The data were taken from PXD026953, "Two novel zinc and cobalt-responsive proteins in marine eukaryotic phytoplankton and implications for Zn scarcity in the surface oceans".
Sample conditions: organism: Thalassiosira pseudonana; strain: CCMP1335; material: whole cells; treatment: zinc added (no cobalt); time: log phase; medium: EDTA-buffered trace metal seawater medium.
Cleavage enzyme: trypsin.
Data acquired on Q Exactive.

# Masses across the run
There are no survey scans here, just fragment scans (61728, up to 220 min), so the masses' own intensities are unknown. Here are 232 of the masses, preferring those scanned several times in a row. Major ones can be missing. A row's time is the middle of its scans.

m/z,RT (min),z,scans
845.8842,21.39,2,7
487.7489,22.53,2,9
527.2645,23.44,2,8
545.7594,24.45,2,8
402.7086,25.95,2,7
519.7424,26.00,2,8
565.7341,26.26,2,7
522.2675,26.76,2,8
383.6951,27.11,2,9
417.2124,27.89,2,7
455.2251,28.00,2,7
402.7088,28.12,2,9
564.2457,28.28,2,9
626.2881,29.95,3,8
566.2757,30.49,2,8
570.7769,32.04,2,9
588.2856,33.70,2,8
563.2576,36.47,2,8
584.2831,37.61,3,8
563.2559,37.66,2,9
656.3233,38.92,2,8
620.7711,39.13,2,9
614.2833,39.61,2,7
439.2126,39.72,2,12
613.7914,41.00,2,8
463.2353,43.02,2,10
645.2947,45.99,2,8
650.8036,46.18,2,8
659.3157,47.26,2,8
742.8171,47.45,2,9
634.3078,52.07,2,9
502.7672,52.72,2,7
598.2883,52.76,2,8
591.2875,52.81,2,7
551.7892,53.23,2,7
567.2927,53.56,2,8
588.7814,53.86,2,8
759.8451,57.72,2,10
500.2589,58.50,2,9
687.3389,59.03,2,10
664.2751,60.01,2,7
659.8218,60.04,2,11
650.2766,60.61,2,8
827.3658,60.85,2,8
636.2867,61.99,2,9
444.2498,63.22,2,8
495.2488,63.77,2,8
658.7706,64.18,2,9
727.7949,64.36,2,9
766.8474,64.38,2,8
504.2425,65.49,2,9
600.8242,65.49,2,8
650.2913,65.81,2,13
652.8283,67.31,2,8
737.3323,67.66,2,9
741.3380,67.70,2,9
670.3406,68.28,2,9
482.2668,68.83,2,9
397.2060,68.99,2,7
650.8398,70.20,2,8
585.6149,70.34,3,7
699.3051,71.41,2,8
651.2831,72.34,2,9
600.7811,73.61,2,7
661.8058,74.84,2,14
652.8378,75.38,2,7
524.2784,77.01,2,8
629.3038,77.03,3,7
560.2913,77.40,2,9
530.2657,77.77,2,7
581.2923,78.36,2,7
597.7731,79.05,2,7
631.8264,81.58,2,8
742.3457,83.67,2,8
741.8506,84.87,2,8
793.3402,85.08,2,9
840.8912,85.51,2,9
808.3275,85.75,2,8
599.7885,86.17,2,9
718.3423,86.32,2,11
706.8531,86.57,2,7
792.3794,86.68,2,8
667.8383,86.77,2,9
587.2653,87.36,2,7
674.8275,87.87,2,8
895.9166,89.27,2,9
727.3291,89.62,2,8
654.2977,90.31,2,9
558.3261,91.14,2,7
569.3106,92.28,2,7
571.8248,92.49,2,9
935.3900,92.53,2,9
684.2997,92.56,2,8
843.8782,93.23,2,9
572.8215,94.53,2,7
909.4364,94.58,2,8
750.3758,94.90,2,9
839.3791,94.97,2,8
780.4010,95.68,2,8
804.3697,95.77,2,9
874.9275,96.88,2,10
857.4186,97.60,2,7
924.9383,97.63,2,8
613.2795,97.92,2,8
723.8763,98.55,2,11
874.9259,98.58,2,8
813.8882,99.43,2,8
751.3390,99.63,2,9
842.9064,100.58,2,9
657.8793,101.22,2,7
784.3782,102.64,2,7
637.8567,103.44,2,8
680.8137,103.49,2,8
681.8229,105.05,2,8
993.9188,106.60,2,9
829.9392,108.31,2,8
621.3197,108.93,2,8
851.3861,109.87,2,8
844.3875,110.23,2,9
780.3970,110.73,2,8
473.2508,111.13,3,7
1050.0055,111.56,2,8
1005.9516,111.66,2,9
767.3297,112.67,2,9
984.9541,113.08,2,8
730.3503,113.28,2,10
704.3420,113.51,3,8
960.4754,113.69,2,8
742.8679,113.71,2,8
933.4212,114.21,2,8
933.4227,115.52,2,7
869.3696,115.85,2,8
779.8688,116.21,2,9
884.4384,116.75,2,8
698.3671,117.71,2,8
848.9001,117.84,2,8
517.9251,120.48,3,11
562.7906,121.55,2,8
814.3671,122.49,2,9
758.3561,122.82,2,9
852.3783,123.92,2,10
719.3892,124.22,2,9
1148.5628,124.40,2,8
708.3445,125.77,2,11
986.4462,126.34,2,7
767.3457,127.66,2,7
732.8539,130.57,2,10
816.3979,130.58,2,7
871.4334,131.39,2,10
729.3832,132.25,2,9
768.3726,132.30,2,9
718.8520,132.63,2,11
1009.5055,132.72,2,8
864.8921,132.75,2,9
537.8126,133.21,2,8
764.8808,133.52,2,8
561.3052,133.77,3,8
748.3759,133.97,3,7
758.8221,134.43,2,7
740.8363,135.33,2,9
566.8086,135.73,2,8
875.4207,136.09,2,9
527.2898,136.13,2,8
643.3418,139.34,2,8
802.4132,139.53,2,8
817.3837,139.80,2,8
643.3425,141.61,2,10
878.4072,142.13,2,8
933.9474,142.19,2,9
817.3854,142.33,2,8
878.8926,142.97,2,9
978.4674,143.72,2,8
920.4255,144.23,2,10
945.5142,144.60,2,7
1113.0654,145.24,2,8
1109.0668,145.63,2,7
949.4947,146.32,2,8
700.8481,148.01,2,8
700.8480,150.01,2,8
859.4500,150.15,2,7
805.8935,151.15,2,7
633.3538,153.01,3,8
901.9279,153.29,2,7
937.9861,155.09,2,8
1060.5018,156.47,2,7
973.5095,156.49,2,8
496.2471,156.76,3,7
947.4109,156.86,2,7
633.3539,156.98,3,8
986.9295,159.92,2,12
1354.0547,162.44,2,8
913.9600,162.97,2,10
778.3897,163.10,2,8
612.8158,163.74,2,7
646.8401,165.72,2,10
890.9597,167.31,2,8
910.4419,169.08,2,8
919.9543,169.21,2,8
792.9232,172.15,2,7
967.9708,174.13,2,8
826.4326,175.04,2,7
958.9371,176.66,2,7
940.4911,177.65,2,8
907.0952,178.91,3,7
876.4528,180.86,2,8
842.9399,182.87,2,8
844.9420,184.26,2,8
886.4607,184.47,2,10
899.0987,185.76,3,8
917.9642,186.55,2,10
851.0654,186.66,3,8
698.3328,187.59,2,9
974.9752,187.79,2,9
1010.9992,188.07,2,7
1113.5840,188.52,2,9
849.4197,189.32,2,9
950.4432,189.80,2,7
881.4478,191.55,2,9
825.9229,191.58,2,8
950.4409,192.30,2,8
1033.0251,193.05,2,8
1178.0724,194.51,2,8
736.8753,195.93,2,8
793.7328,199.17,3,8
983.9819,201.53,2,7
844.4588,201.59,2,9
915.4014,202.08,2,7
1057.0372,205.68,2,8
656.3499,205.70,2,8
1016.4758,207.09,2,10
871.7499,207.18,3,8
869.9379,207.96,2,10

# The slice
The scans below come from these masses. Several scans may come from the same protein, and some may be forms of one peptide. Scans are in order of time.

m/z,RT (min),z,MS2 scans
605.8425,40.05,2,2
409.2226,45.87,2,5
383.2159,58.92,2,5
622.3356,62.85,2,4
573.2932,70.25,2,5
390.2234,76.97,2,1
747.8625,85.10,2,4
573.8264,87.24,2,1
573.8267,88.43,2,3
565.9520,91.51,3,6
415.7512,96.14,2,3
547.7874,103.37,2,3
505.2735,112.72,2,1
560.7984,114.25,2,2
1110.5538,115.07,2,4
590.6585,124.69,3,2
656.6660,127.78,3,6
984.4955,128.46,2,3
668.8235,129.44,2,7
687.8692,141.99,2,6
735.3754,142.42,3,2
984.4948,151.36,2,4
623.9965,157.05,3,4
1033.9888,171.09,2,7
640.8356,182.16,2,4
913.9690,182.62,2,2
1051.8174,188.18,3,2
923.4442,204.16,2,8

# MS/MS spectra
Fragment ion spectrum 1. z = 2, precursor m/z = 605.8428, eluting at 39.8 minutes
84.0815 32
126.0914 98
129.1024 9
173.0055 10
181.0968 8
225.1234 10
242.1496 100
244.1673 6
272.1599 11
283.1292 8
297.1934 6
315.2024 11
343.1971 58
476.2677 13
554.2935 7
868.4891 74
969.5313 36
Identified fragments: 242.1496 b3 | 315.2024 a4 | 343.1971 b4 | 476.2677 y9-H2O^2 | 868.4891 y8 | 969.5313 y9
Call: VAATPPSVIEAR 0.50
Source protein: Uncharacterized protein (CDEB00056_LOCUS17984, A0A7S3QD33, Chaetoceros debilis), if the peptide is right

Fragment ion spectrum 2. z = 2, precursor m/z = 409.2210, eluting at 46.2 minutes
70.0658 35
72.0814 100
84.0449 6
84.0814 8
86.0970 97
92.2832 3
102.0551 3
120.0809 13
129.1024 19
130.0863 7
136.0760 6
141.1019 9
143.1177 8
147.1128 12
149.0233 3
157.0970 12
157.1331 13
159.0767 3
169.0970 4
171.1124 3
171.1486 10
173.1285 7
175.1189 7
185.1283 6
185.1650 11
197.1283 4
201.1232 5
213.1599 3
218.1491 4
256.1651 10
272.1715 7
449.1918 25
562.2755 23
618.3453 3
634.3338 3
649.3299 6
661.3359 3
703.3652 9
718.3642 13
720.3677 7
Identified fragments: 72.0814 imm V | 86.0970 imm L/I | 129.1024 a2 | 143.1177 int IG-CO | 157.0970 b2 | 171.1124 int IG | 175.1189 y1 | 185.1650 int VI-CO | 213.1599 int VI | 256.1651 b3 | 449.1918 y4 | 562.2755 y5 | 718.3642 y7
Call: VGVIGC(+57.02)GR 0.99
Source protein: Oxidoreductase (THAPSDRAFT_1049, B8BT70, Thalassiosira pseudonana)

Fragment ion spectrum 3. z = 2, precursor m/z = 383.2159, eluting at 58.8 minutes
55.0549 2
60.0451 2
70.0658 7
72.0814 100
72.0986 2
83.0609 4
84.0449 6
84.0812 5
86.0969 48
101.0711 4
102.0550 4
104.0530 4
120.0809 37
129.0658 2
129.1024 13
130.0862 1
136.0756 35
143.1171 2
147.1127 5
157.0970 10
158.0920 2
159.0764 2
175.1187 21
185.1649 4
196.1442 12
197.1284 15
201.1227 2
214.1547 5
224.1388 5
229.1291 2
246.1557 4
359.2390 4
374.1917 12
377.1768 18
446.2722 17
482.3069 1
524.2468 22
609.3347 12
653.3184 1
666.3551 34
Identified fragments: 60.0451 imm S | 72.0814 imm V | 86.0969 imm L/I | 129.1024 a2 | 136.0756 imm Y | 157.0970 b2 | 158.0920 y1-NH3 | 175.1187 y1 | 201.1227 int SL | 229.1291 y2-NH3 | 246.1557 y2 | 359.2390 y3 | 446.2722 y4 | 609.3347 y5 | 666.3551 y6
Call: VGYSLAR 0.99
Source protein: Ca2+-dependent membrane-binding protein annexin (THAPSDRAFT_268316, B8BV10, Thalassiosira pseudonana)

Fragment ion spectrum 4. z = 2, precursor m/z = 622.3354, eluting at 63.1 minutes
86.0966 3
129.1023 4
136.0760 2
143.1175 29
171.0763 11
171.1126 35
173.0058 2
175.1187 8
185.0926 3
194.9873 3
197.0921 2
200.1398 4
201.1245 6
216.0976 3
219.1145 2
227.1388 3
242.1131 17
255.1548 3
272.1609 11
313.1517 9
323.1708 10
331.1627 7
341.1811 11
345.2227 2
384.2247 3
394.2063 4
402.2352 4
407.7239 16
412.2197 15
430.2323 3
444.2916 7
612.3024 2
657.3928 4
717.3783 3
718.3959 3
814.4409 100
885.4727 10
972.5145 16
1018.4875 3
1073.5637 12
Identified fragments: 143.1175 a2 | 171.1126 b2 | 175.1187 y1 | 185.0926 int PS | 201.1245 int VT | 272.1609 b3 | 341.1811 b4-H2O | 345.2227 y3 | 402.2352 a5 | 407.7239 y8^2 | 412.2197 b5-H2O | 430.2323 b5 | 444.2916 y4 | 717.3783 y7 | 814.4409 y8 | 885.4727 y9 | 972.5145 y10 | 1073.5637 y11
Call: AVTSAPSADVVAR 0.99
Source protein: Peptidase M16 N-terminal domain-containing protein (THAPSDRAFT_23111, B8C5T0, Thalassiosira pseudonana)

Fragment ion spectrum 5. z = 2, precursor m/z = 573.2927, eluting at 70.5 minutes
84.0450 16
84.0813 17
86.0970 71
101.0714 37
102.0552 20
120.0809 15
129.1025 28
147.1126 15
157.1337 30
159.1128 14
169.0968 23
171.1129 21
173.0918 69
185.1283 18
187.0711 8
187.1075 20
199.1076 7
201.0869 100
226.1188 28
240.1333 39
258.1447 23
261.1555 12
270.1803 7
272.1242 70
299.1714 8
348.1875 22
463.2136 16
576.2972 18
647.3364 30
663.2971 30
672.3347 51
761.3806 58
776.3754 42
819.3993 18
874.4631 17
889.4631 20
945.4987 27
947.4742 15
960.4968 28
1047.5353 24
Identified fragments: 84.0450 imm E-H2O | 84.0813 imm K-NH3 | 86.0970 imm L/I | 102.0552 imm E | 129.1025 y1-H2O | 147.1126 y1 | 157.1337 int AL-CO | 173.0918 a2 | 185.1283 int AL | 201.0869 b2 | 272.1242 b3 | 299.1714 int ALN | 348.1875 y4 | 463.2136 y5 | 576.2972 y6 | 647.3364 y7 | 761.3806 y8 | 874.4631 y9 | 945.4987 y10
Call: AEALNALDGGSK 0.99
Source protein: Peptidase M16 N-terminal domain-containing protein (THAPSDRAFT_23111, B8C5T0, Thalassiosira pseudonana)

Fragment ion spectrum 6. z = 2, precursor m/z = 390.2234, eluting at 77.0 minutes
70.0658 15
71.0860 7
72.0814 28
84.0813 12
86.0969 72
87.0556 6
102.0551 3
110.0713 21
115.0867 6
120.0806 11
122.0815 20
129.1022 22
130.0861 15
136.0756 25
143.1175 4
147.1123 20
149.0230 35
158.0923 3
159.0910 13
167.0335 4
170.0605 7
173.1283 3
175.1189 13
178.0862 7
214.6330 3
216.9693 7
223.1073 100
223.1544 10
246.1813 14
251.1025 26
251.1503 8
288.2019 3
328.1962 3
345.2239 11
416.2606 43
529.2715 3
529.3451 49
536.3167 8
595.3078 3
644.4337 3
Identified fragments: 86.0969 imm L/I | 136.0756 imm Y | 158.0923 y1-NH3 | 175.1189 y1 | 223.1073 a2 | 251.1025 b2 | 288.2019 y2 | 328.1962 y3-NH3 | 345.2239 y3 | 416.2606 y4 | 529.3451 y5
Call: SYIAGLR 0.99
Source protein: Uncharacterized protein (THAPSDRAFT_3481, B8BXX2, Thalassiosira pseudonana)

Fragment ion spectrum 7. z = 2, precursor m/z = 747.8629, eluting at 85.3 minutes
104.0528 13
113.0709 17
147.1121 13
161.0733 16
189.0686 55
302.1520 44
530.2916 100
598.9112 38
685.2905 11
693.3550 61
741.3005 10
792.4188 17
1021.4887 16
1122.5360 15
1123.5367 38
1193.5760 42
Identified fragments: 104.0528 imm M | 147.1121 y1 | 161.0733 a2 | 189.0686 b2 | 302.1520 b3 | 530.2916 y5 | 685.2905 b7-H2O | 693.3550 y6 | 792.4188 y7 | 1021.4887 y9 | 1122.5360 y10 | 1193.5760 y11
Call: GMIATDNVYPNTAK 0.99
Source protein: Oxidoreductase (THAPSDRAFT_1049, B8BT70, Thalassiosira pseudonana)

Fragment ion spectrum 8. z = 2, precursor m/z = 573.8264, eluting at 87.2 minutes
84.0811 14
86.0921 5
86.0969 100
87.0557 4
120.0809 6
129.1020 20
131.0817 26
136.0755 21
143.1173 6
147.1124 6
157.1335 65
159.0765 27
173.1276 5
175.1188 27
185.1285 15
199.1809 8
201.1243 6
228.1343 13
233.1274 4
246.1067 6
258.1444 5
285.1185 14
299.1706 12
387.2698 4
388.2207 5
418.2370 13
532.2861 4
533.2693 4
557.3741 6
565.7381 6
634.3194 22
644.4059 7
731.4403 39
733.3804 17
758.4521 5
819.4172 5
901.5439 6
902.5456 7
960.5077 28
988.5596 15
Identified fragments: 86.0969 imm L/I | 131.0817 a2 | 159.0765 b2 | 173.1276 int LS-CO | 175.1188 y1 | 201.1243 int LS | 246.1067 b3 | 258.1444 int SGL | 285.1185 b4-H2O | 387.2698 y3 | 557.3741 y5 | 644.4059 y6 | 731.4403 y7 | 901.5439 y9 | 988.5596 y10
Call: SASGLSSAVIVR 0.99
Source protein: Peptidase M16 N-terminal domain-containing protein (THAPSDRAFT_23111, B8C5T0, Thalassiosira pseudonana)
Looks chimeric with: AIGGLVTDGSVR [z=2] - 185.1285 b2 | 299.1706 b4 | 418.2370 y4 | 533.2693 y5 | 733.3804 y7 | 960.5077 y10

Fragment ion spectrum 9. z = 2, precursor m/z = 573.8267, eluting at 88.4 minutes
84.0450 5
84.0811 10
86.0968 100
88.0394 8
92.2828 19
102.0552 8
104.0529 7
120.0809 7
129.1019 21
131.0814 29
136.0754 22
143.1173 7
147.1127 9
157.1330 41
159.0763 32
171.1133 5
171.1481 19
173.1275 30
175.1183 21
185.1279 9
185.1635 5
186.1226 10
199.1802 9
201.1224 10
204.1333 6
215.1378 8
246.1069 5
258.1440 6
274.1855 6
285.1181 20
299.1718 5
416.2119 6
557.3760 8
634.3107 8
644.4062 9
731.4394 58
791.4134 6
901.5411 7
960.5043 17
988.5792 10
Same precursor as scan 8. Recurring here: that scan's b2, b3, y1, y5, y6, y7, y9 and y10.
Identified fragments: 86.0968 imm L/I | 131.0814 a2 | 143.1173 int GL-CO | 159.0763 b2 | 171.1133 int GL | 173.1275 int LS-CO | 175.1183 y1 | 201.1224 int LS | 246.1069 b3 | 258.1440 int SGL | 274.1855 y2 | 285.1181 b4-H2O | 416.2119 b5 | 557.3760 y5 | 644.4062 y6 | 731.4394 y7 | 901.5411 y9 | 988.5792 y10
Call: SASGLSSAVIVR 0.99
Source protein: Peptidase M16 N-terminal domain-containing protein (THAPSDRAFT_23111, B8C5T0, Thalassiosira pseudonana)

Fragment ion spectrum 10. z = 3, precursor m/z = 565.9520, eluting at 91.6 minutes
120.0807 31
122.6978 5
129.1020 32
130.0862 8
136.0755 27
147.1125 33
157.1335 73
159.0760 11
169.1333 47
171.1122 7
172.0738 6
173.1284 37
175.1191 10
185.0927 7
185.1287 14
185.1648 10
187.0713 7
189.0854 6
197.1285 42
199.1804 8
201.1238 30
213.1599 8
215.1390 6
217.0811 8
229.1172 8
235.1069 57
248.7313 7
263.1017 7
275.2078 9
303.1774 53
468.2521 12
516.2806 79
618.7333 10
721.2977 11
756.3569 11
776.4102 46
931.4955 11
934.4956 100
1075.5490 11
Identified fragments: 129.1020 y1-H2O | 130.0862 y1-NH3 | 136.0755 imm Y | 147.1125 y1 | 157.1335 a2 | 185.1287 b2 | 275.2078 y2 | 756.3569 y14^2 | 776.4102 y7 | 1075.5490 y10
Call: ALGESYDAISEADVKK 0.90
Source protein: Peptidase M16 N-terminal domain-containing protein (THAPSDRAFT_23111, B8C5T0, Thalassiosira pseudonana)

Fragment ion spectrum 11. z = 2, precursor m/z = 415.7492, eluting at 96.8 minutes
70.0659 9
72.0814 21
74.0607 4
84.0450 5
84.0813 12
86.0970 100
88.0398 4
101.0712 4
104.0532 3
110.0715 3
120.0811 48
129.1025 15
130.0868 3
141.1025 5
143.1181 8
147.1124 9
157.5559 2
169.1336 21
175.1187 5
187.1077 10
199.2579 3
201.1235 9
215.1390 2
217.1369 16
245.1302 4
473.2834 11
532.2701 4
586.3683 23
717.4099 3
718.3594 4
Identified fragments: 84.0450 imm Q-NH3 | 86.0970 imm L/I | 101.0712 imm Q | 104.0532 imm M | 175.1187 y1 | 217.1369 a2 | 245.1302 b2 | 473.2834 y4 | 586.3683 y5 | 717.4099 y6
Call: LMIGLQR 0.70
Source protein: Oxidoreductase (THAPSDRAFT_1049, B8BT70, Thalassiosira pseudonana), if the peptide is right

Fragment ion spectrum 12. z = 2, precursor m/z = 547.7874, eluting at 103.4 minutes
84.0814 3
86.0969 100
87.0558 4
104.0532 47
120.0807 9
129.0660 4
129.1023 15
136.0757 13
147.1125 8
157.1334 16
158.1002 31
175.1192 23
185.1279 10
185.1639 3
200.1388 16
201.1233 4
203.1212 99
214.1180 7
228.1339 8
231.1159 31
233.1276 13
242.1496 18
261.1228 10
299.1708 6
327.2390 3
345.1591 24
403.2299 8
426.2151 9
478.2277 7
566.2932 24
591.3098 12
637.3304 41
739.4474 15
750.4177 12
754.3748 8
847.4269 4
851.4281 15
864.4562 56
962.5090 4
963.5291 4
Identified fragments: 86.0969 imm L/I | 87.0558 imm N | 104.0532 imm M | 136.0757 imm Y | 157.1334 int LA-CO | 175.1192 y1 | 185.1279 int LA | 200.1388 int NL-CO | 203.1212 a2 | 214.1180 int VN | 228.1339 int NL | 231.1159 b2 | 299.1708 int NLA | 345.1591 b3 | 403.2299 y3 | 566.2932 y4 | 637.3304 y5 | 750.4177 y6 | 847.4269 y7-NH3 | 864.4562 y7 | 963.5291 y8
Call: MVNLAYVER 0.99
Source protein: Ca2+-dependent membrane-binding protein annexin (THAPSDRAFT_268316, B8BV10, Thalassiosira pseudonana)

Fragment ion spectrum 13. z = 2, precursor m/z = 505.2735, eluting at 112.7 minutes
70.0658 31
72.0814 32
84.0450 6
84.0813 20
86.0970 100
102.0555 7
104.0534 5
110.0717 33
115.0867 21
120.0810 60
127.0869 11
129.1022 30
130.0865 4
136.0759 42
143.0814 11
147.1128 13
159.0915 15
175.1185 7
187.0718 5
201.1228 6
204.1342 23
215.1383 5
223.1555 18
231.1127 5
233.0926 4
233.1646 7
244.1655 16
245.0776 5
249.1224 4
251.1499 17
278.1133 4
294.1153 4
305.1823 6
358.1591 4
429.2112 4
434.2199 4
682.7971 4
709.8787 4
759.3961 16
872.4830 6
Identified fragments: nothing assigned
Call: not identified

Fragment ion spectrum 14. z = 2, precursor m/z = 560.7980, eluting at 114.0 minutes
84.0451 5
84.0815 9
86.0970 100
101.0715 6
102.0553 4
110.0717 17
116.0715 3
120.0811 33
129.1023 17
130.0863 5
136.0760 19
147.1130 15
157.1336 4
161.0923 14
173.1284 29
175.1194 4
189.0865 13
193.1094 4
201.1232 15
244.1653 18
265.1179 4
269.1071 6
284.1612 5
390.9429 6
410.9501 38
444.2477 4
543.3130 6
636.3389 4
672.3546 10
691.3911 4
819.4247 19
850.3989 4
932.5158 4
Identified fragments: 84.0451 imm E-H2O | 84.0815 imm K-NH3 | 86.0970 imm L/I | 102.0553 imm E | 120.0811 imm F | 129.1023 y1-H2O | 130.0863 y1-NH3 | 147.1130 y1 | 161.0923 a2 | 173.1284 int SL-CO | 189.0865 b2 | 201.1232 int SL | 244.1653 y2 | 284.1612 b3-H2O | 444.2477 y4 | 543.3130 y5 | 672.3546 y6 | 819.4247 y7 | 932.5158 y8
Call: TSLFEVEAPK 0.99
Source protein: NADH dehydrogenase (THAPSDRAFT_26002, B8C704, Thalassiosira pseudonana)

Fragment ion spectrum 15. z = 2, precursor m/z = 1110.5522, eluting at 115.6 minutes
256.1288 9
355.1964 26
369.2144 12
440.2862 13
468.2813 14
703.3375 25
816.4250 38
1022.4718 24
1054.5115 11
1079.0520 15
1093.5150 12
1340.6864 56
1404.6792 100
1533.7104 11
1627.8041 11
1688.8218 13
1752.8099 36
Identified fragments: 256.1288 int PSA | 355.1964 int PSAV | 369.2144 b4 | 440.2862 a5 | 468.2813 b5 | 816.4250 b8 | 1022.4718 y9 | 1340.6864 y13-CH4SO | 1404.6792 y13 | 1688.8218 y16-CH4SO | 1752.8099 y16
Call: IPSAVGYQPTLATDM(+15.99)GGLQER 0.90
Source protein: ATP synthase subunit beta (THAPS_41256, B5YP88, Thalassiosira pseudonana)

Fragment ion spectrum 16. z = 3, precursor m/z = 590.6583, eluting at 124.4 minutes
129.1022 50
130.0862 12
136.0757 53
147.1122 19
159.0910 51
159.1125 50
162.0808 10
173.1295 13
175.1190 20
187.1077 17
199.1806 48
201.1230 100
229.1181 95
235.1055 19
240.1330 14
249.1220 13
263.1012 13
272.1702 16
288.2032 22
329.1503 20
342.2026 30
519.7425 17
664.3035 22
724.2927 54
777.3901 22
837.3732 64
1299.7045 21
Identified fragments: nothing assigned
Call: none found

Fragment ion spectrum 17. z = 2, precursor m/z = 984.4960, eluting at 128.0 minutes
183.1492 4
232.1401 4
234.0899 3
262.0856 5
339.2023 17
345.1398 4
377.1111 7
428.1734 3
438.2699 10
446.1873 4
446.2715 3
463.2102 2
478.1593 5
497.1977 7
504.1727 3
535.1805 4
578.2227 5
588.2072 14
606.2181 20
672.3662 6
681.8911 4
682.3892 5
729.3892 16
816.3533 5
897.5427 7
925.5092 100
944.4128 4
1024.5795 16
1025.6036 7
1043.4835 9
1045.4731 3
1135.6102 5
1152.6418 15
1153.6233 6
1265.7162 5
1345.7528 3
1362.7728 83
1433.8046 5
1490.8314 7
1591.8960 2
Identified fragments: 232.1401 y2 | 234.0899 a2 | 262.0856 b2 | 339.2023 int PIQ | 345.1398 int DTGA | 377.1111 b3 | 438.2699 int PIQV | 446.2715 y4 | 478.1593 b4 | 535.1805 b5 | 578.2227 a6 | 588.2072 b6-H2O | 606.2181 b6 | 672.3662 y6 | 681.8911 y13^2 | 682.3892 y13^2 isotope | 729.3892 y7 | 816.3533 b8 | 925.5092 y9 | 944.4128 b9 | 1024.5795 y10 | 1043.4835 b10 | 1135.6102 y11-NH3 | 1152.6418 y11 | 1265.7162 y12 | 1345.7528 y13-NH3 | 1362.7728 y13 | 1433.8046 y14 | 1490.8314 y15
Call: C(+57.02)TDTGAPIQVPVGPETLGR 0.99
Source protein: ATP synthase subunit beta (THAPS_41256, B5YP88, Thalassiosira pseudonana)

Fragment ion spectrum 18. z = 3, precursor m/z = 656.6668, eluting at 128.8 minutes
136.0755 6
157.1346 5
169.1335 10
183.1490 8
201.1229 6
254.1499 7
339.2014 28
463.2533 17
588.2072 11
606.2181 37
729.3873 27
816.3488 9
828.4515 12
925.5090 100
The same neutral mass as scan 17, in a different charge state. Shared peaks include scan 17's b6, b8, y7 and y9.
Identified fragments: 254.1499 int PVG | 339.2014 int PIQ | 463.2533 y9^2 | 588.2072 b6-H2O | 606.2181 b6 | 729.3873 y7 | 816.3488 b8 | 828.4515 y8 | 925.5090 y9
Call: C(+57.02)TDTGAPIQVPVGPETLGR 0.90
Source protein: ATP synthase subunit beta (THAPS_41256, B5YP88, Thalassiosira pseudonana)

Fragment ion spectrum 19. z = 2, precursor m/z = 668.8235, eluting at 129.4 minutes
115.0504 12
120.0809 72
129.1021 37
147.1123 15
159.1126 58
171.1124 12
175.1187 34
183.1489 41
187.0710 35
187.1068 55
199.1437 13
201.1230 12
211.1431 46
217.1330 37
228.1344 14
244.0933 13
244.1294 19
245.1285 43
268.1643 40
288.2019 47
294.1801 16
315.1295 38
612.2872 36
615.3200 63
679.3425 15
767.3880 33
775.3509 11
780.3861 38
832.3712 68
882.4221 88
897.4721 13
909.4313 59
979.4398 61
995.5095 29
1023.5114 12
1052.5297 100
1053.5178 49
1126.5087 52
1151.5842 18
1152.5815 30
Identified fragments: 120.0809 imm F | 175.1187 y1 | 183.1489 a2 | 211.1431 b2 | 612.2872 y11^2 | 615.3200 y6 | 775.3509 y7 | 832.3712 y8 | 979.4398 y9 | 1126.5087 y10
Call: LPFFGC(+57.02)PTAGNR 0.70; or IPFFGC(+57.02)PTAGNR 0.30
The I/L forms fit the peaks equally well.
Source protein: L-lactate dehydrogenase (THAPSDRAFT_3353, B8BXJ5, Thalassiosira pseudonana)

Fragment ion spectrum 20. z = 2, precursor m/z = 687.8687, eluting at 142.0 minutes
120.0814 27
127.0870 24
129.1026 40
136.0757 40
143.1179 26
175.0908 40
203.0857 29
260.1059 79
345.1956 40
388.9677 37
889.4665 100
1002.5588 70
Identified fragments: 129.1026 y1-H2O | 175.0908 a2 | 203.0857 b2 | 260.1059 b3 | 889.4665 y9 | 1002.5588 y10
Call: AMGLLGVGSVDDLK 0.80; or AMGLLGAGTVDELK 0.10
More than one sequence is compatible with the scan.

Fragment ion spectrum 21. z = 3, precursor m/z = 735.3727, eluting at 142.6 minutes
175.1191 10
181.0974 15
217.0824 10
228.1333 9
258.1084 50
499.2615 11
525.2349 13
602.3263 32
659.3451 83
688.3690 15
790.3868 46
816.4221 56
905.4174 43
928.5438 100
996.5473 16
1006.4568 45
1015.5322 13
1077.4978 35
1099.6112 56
Identified fragments: 175.1191 y1 | 217.0824 int TD | 228.1333 int AVG | 258.1084 int QE | 602.3263 y5 | 659.3451 y6 | 688.3690 b7 | 790.3868 y7 | 816.4221 b8 | 905.4174 y8 | 1006.4568 y9 | 1077.4978 y10
Call: IPSAVGYQPTLATDMGGLQER 0.90
Source protein: ATP synthase subunit beta (THAPS_41256, B5YP88, Thalassiosira pseudonana)

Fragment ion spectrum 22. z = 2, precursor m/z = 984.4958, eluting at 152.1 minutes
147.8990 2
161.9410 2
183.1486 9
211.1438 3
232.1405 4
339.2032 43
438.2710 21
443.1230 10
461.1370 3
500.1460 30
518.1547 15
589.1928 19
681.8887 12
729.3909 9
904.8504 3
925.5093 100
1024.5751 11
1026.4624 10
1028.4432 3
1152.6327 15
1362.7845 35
Same precursor as scan 17, but 24 min later. Recurring here: that scan's y2, y7, y9, y10, y11, y13 and y13^2.
Identified fragments: 183.1486 int PI-CO | 211.1438 int PI | 232.1405 y2 | 339.2032 int PIQ | 438.2710 int PIQV | 681.8887 y13^2 | 729.3909 y7 | 925.5093 y9 | 1024.5751 y10 | 1026.4624 b10-NH3 | 1152.6327 y11 | 1362.7845 y13
Call: C(+57.02)TDTGAPIQVPVGPETLGR 0.90
Source protein: ATP synthase subunit beta (THAPS_41256, B5YP88, Thalassiosira pseudonana)

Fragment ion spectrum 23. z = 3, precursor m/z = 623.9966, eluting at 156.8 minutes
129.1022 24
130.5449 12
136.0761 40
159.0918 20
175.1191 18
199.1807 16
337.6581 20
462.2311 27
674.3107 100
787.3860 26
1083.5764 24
Identified fragments: 175.1191 y1 | 337.6581 y6^2 | 462.2311 y4 | 674.3107 y6 | 787.3860 y7 | 1083.5764 b11
Call: KAPEGSVLVAMLPDTGER 0.60
Source protein: Cysteine synthase (CYS3, B8BQD6, Thalassiosira pseudonana), if the peptide is right

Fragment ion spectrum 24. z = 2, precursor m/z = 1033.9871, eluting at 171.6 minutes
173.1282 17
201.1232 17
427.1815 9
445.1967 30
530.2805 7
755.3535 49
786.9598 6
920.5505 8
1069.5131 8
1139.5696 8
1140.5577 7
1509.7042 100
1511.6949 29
Identified fragments: 173.1282 a2 | 201.1232 b2 | 427.1815 b4-H2O | 445.1967 b4 | 530.2805 y4-NH3 | 755.3535 y14^2 | 1139.5696 y10 | 1509.7042 y14
Call: SIEDLPGSEAFDTASC(+57.02)IVR 0.60
Source protein: Oxidoreductase (THAPSDRAFT_1049, B8BT70, Thalassiosira pseudonana), if the peptide is right

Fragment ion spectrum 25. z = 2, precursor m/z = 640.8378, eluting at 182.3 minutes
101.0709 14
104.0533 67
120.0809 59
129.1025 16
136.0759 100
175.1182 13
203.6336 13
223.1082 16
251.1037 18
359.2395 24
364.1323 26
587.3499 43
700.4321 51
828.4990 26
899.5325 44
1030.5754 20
Identified fragments: 101.0709 imm Q | 104.0533 imm M | 136.0759 imm Y | 175.1182 y1 | 223.1082 a2 | 251.1037 b2 | 359.2395 y3 | 364.1323 b3-H2O | 587.3499 y5 | 700.4321 y6 | 828.4990 y7 | 899.5325 y8 | 1030.5754 y9
Call: YSMAQIVEAIR 0.99
Source protein: L-lactate dehydrogenase (THAPSDRAFT_3353, B8BXJ5, Thalassiosira pseudonana)

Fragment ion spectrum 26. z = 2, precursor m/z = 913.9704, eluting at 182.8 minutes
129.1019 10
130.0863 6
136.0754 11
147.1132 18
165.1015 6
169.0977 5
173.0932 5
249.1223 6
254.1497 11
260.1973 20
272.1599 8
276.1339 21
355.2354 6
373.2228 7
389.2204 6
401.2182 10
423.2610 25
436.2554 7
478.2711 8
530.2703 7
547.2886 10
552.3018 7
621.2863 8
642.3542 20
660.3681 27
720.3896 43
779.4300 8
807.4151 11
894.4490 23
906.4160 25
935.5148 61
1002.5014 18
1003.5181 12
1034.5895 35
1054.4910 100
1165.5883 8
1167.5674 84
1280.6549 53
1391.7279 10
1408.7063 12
Identified fragments: 129.1019 y1-H2O | 130.0863 y1-NH3 | 136.0754 imm Y | 147.1132 y1 | 169.0977 int PA | 249.1223 int TF | 254.1497 b3-H2O | 260.1973 y2 | 272.1599 b3 | 276.1339 int FQ | 355.2354 int QLI | 389.2204 int FQL | 401.2182 b4-H2O | 423.2610 y3 | 530.2703 b5-NH3 | 547.2886 b5 | 552.3018 y4 | 642.3542 b6-H2O | 660.3681 b6 | 720.3896 y6 | 807.4151 y7 | 894.4490 y8 | 1002.5014 b9-H2O | 1054.4910 y9 | 1167.5674 y10 | 1280.6549 y11 | 1408.7063 y12
Call: LGTFQLIC(+57.02)SSPAEYLK 0.99
Source protein: Ca2+-dependent membrane-binding protein annexin (THAPSDRAFT_268316, B8BV10, Thalassiosira pseudonana)

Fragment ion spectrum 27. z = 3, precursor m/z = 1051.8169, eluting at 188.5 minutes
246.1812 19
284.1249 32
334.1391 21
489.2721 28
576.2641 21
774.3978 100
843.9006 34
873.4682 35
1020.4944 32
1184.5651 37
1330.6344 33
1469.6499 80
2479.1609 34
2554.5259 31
Identified fragments: 246.1812 y2 | 284.1249 int PEG | 334.1391 b3 | 576.2641 b5 | 774.3978 y7 | 873.4682 y8 | 1020.4944 y9 | 1330.6344 y11 | 1469.6499 b13
Call: GFEEIINGEHDDLPEGAFYM(+15.99)VGDINEVK 0.90
Source protein: ATP synthase subunit beta (THAPS_41256, B5YP88, Thalassiosira pseudonana)

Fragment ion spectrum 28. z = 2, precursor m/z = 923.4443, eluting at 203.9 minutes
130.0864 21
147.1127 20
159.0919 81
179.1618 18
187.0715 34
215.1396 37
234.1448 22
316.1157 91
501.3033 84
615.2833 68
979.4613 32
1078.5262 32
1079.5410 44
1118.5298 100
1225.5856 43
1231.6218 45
Identified fragments: 130.0864 y1-NH3 | 147.1127 y1 | 159.0919 imm W | 187.0715 b2 | 316.1157 b3 | 501.3033 y5 | 615.2833 b5 | 1118.5298 y10 | 1231.6218 y11
Call: DAEWLLGEWNMPSAVK 0.90
Source protein: L-lactate dehydrogenase (THAPSDRAFT_3353, B8BXJ5, Thalassiosira pseudonana)

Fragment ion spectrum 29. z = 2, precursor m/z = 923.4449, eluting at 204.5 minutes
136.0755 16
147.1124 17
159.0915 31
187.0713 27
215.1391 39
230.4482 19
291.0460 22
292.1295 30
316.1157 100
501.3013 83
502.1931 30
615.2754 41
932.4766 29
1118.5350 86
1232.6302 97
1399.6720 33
The same precursor as scan 28. Recurring here: that scan's b2, b3, b5, y1, y5 and y10.
Identified fragments: 147.1124 y1 | 159.0915 imm W | 187.0713 b2 | 316.1157 b3 | 501.3013 y5 | 502.1931 b4 | 615.2754 b5 | 932.4766 y8 | 1118.5350 y10
Call: DAEWLLGEWNMPSAVK 0.99
Source protein: L-lactate dehydrogenase (THAPSDRAFT_3353, B8BXJ5, Thalassiosira pseudonana)

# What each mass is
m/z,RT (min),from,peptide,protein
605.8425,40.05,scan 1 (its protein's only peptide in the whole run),VAATPPSVIEAR (uncertain),"Uncharacterized protein (A0A7S3QD33), if the peptide is right (rests on one peptide)"
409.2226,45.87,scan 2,VGVIGC(+57.02)GR,Oxidoreductase (B8BT70)
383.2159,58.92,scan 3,VGYSLAR,Ca2+-dependent membrane-binding protein annexin (B8BV10)
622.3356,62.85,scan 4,AVTSAPSADVVAR,Peptidase M16 N-terminal domain-containing protein (B8C5T0)
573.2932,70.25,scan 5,AEALNALDGGSK,Peptidase M16 N-terminal domain-containing protein (B8C5T0)
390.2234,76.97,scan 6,SYIAGLR,Uncharacterized protein (B8BXX2)
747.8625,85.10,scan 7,GMIATDNVYPNTAK,Oxidoreductase (B8BT70)
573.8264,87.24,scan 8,SASGLSSAVIVR,Peptidase M16 N-terminal domain-containing protein (B8C5T0)
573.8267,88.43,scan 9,SASGLSSAVIVR,Peptidase M16 N-terminal domain-containing protein (B8C5T0)
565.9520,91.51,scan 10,ALGESYDAISEADVKK,Peptidase M16 N-terminal domain-containing protein (B8C5T0)
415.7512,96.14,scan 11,LMIGLQR (uncertain),"Oxidoreductase (B8BT70), if the peptide is right"
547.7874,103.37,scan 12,MVNLAYVER,Ca2+-dependent membrane-binding protein annexin (B8BV10)
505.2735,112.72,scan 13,unknown,-
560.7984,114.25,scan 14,TSLFEVEAPK,NADH dehydrogenase (B8C704)
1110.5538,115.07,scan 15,IPSAVGYQPTLATDM(+15.99)GGLQER,ATP synthase subunit beta (B5YP88)
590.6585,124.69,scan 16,unknown,-
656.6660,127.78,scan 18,C(+57.02)TDTGAPIQVPVGPETLGR,ATP synthase subunit beta (B5YP88)
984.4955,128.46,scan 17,C(+57.02)TDTGAPIQVPVGPETLGR,ATP synthase subunit beta (B5YP88)
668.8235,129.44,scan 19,LPFFGC(+57.02)PTAGNR (I or L uncertain),L-lactate dehydrogenase (B8BXJ5)
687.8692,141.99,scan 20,AMGLLGVGSVDDLK (uncertain),-
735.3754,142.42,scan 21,IPSAVGYQPTLATDMGGLQER,ATP synthase subunit beta (B5YP88)
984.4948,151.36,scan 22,C(+57.02)TDTGAPIQVPVGPETLGR,ATP synthase subunit beta (B5YP88)
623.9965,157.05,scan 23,KAPEGSVLVAMLPDTGER (uncertain),"CYS3, if the peptide is right"
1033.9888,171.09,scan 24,SIEDLPGSEAFDTASC(+57.02)IVR (uncertain),"Oxidoreductase (B8BT70), if the peptide is right"
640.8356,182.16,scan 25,YSMAQIVEAIR,L-lactate dehydrogenase (B8BXJ5)
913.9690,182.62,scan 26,LGTFQLIC(+57.02)SSPAEYLK,Ca2+-dependent membrane-binding protein annexin (B8BV10)
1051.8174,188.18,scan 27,GFEEIINGEHDDLPEGAFYM(+15.99)VGDINEVK,ATP synthase subunit beta (B5YP88)
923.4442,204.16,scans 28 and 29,DAEWLLGEWNMPSAVK,L-lactate dehydrogenase (B8BXJ5)

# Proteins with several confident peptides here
- Scans 2 and 7: 2 peptides of Oxidoreductase (THAPSDRAFT_1049, B8BT70, Thalassiosira pseudonana). These scans cover residues 48-55 and 294-307 of its 443 residues. Scans 11 and 24 may belong here too.
- Scans 3, 12 and 26: 3 peptides of Ca2+-dependent membrane-binding protein annexin (THAPSDRAFT_268316, B8BV10, Thalassiosira pseudonana). These scans cover residues 194-225 of its 323 residues.
- Scans 4, 5, 8, 9 and 10: 4 peptides of Peptidase M16 N-terminal domain-containing protein (THAPSDRAFT_23111, B8C5T0, Thalassiosira pseudonana). These scans cover residues 95-106, 329-341, 348-359 and 379-394 of its 426 residues.
- Scans 15, 17, 18, 21, 22 and 27: 3 peptides of ATP synthase subunit beta (THAPS_41256, B5YP88, Thalassiosira pseudonana). These scans cover residues 91-109, 300-320 and 465-492 of its 500 residues.
- Scans 19, 25, 28 and 29: 3 peptides of L-lactate dehydrogenase (THAPSDRAFT_3353, B8BXJ5, Thalassiosira pseudonana). These scans cover residues 103-114, 210-220 and 264-279 of its 431 residues.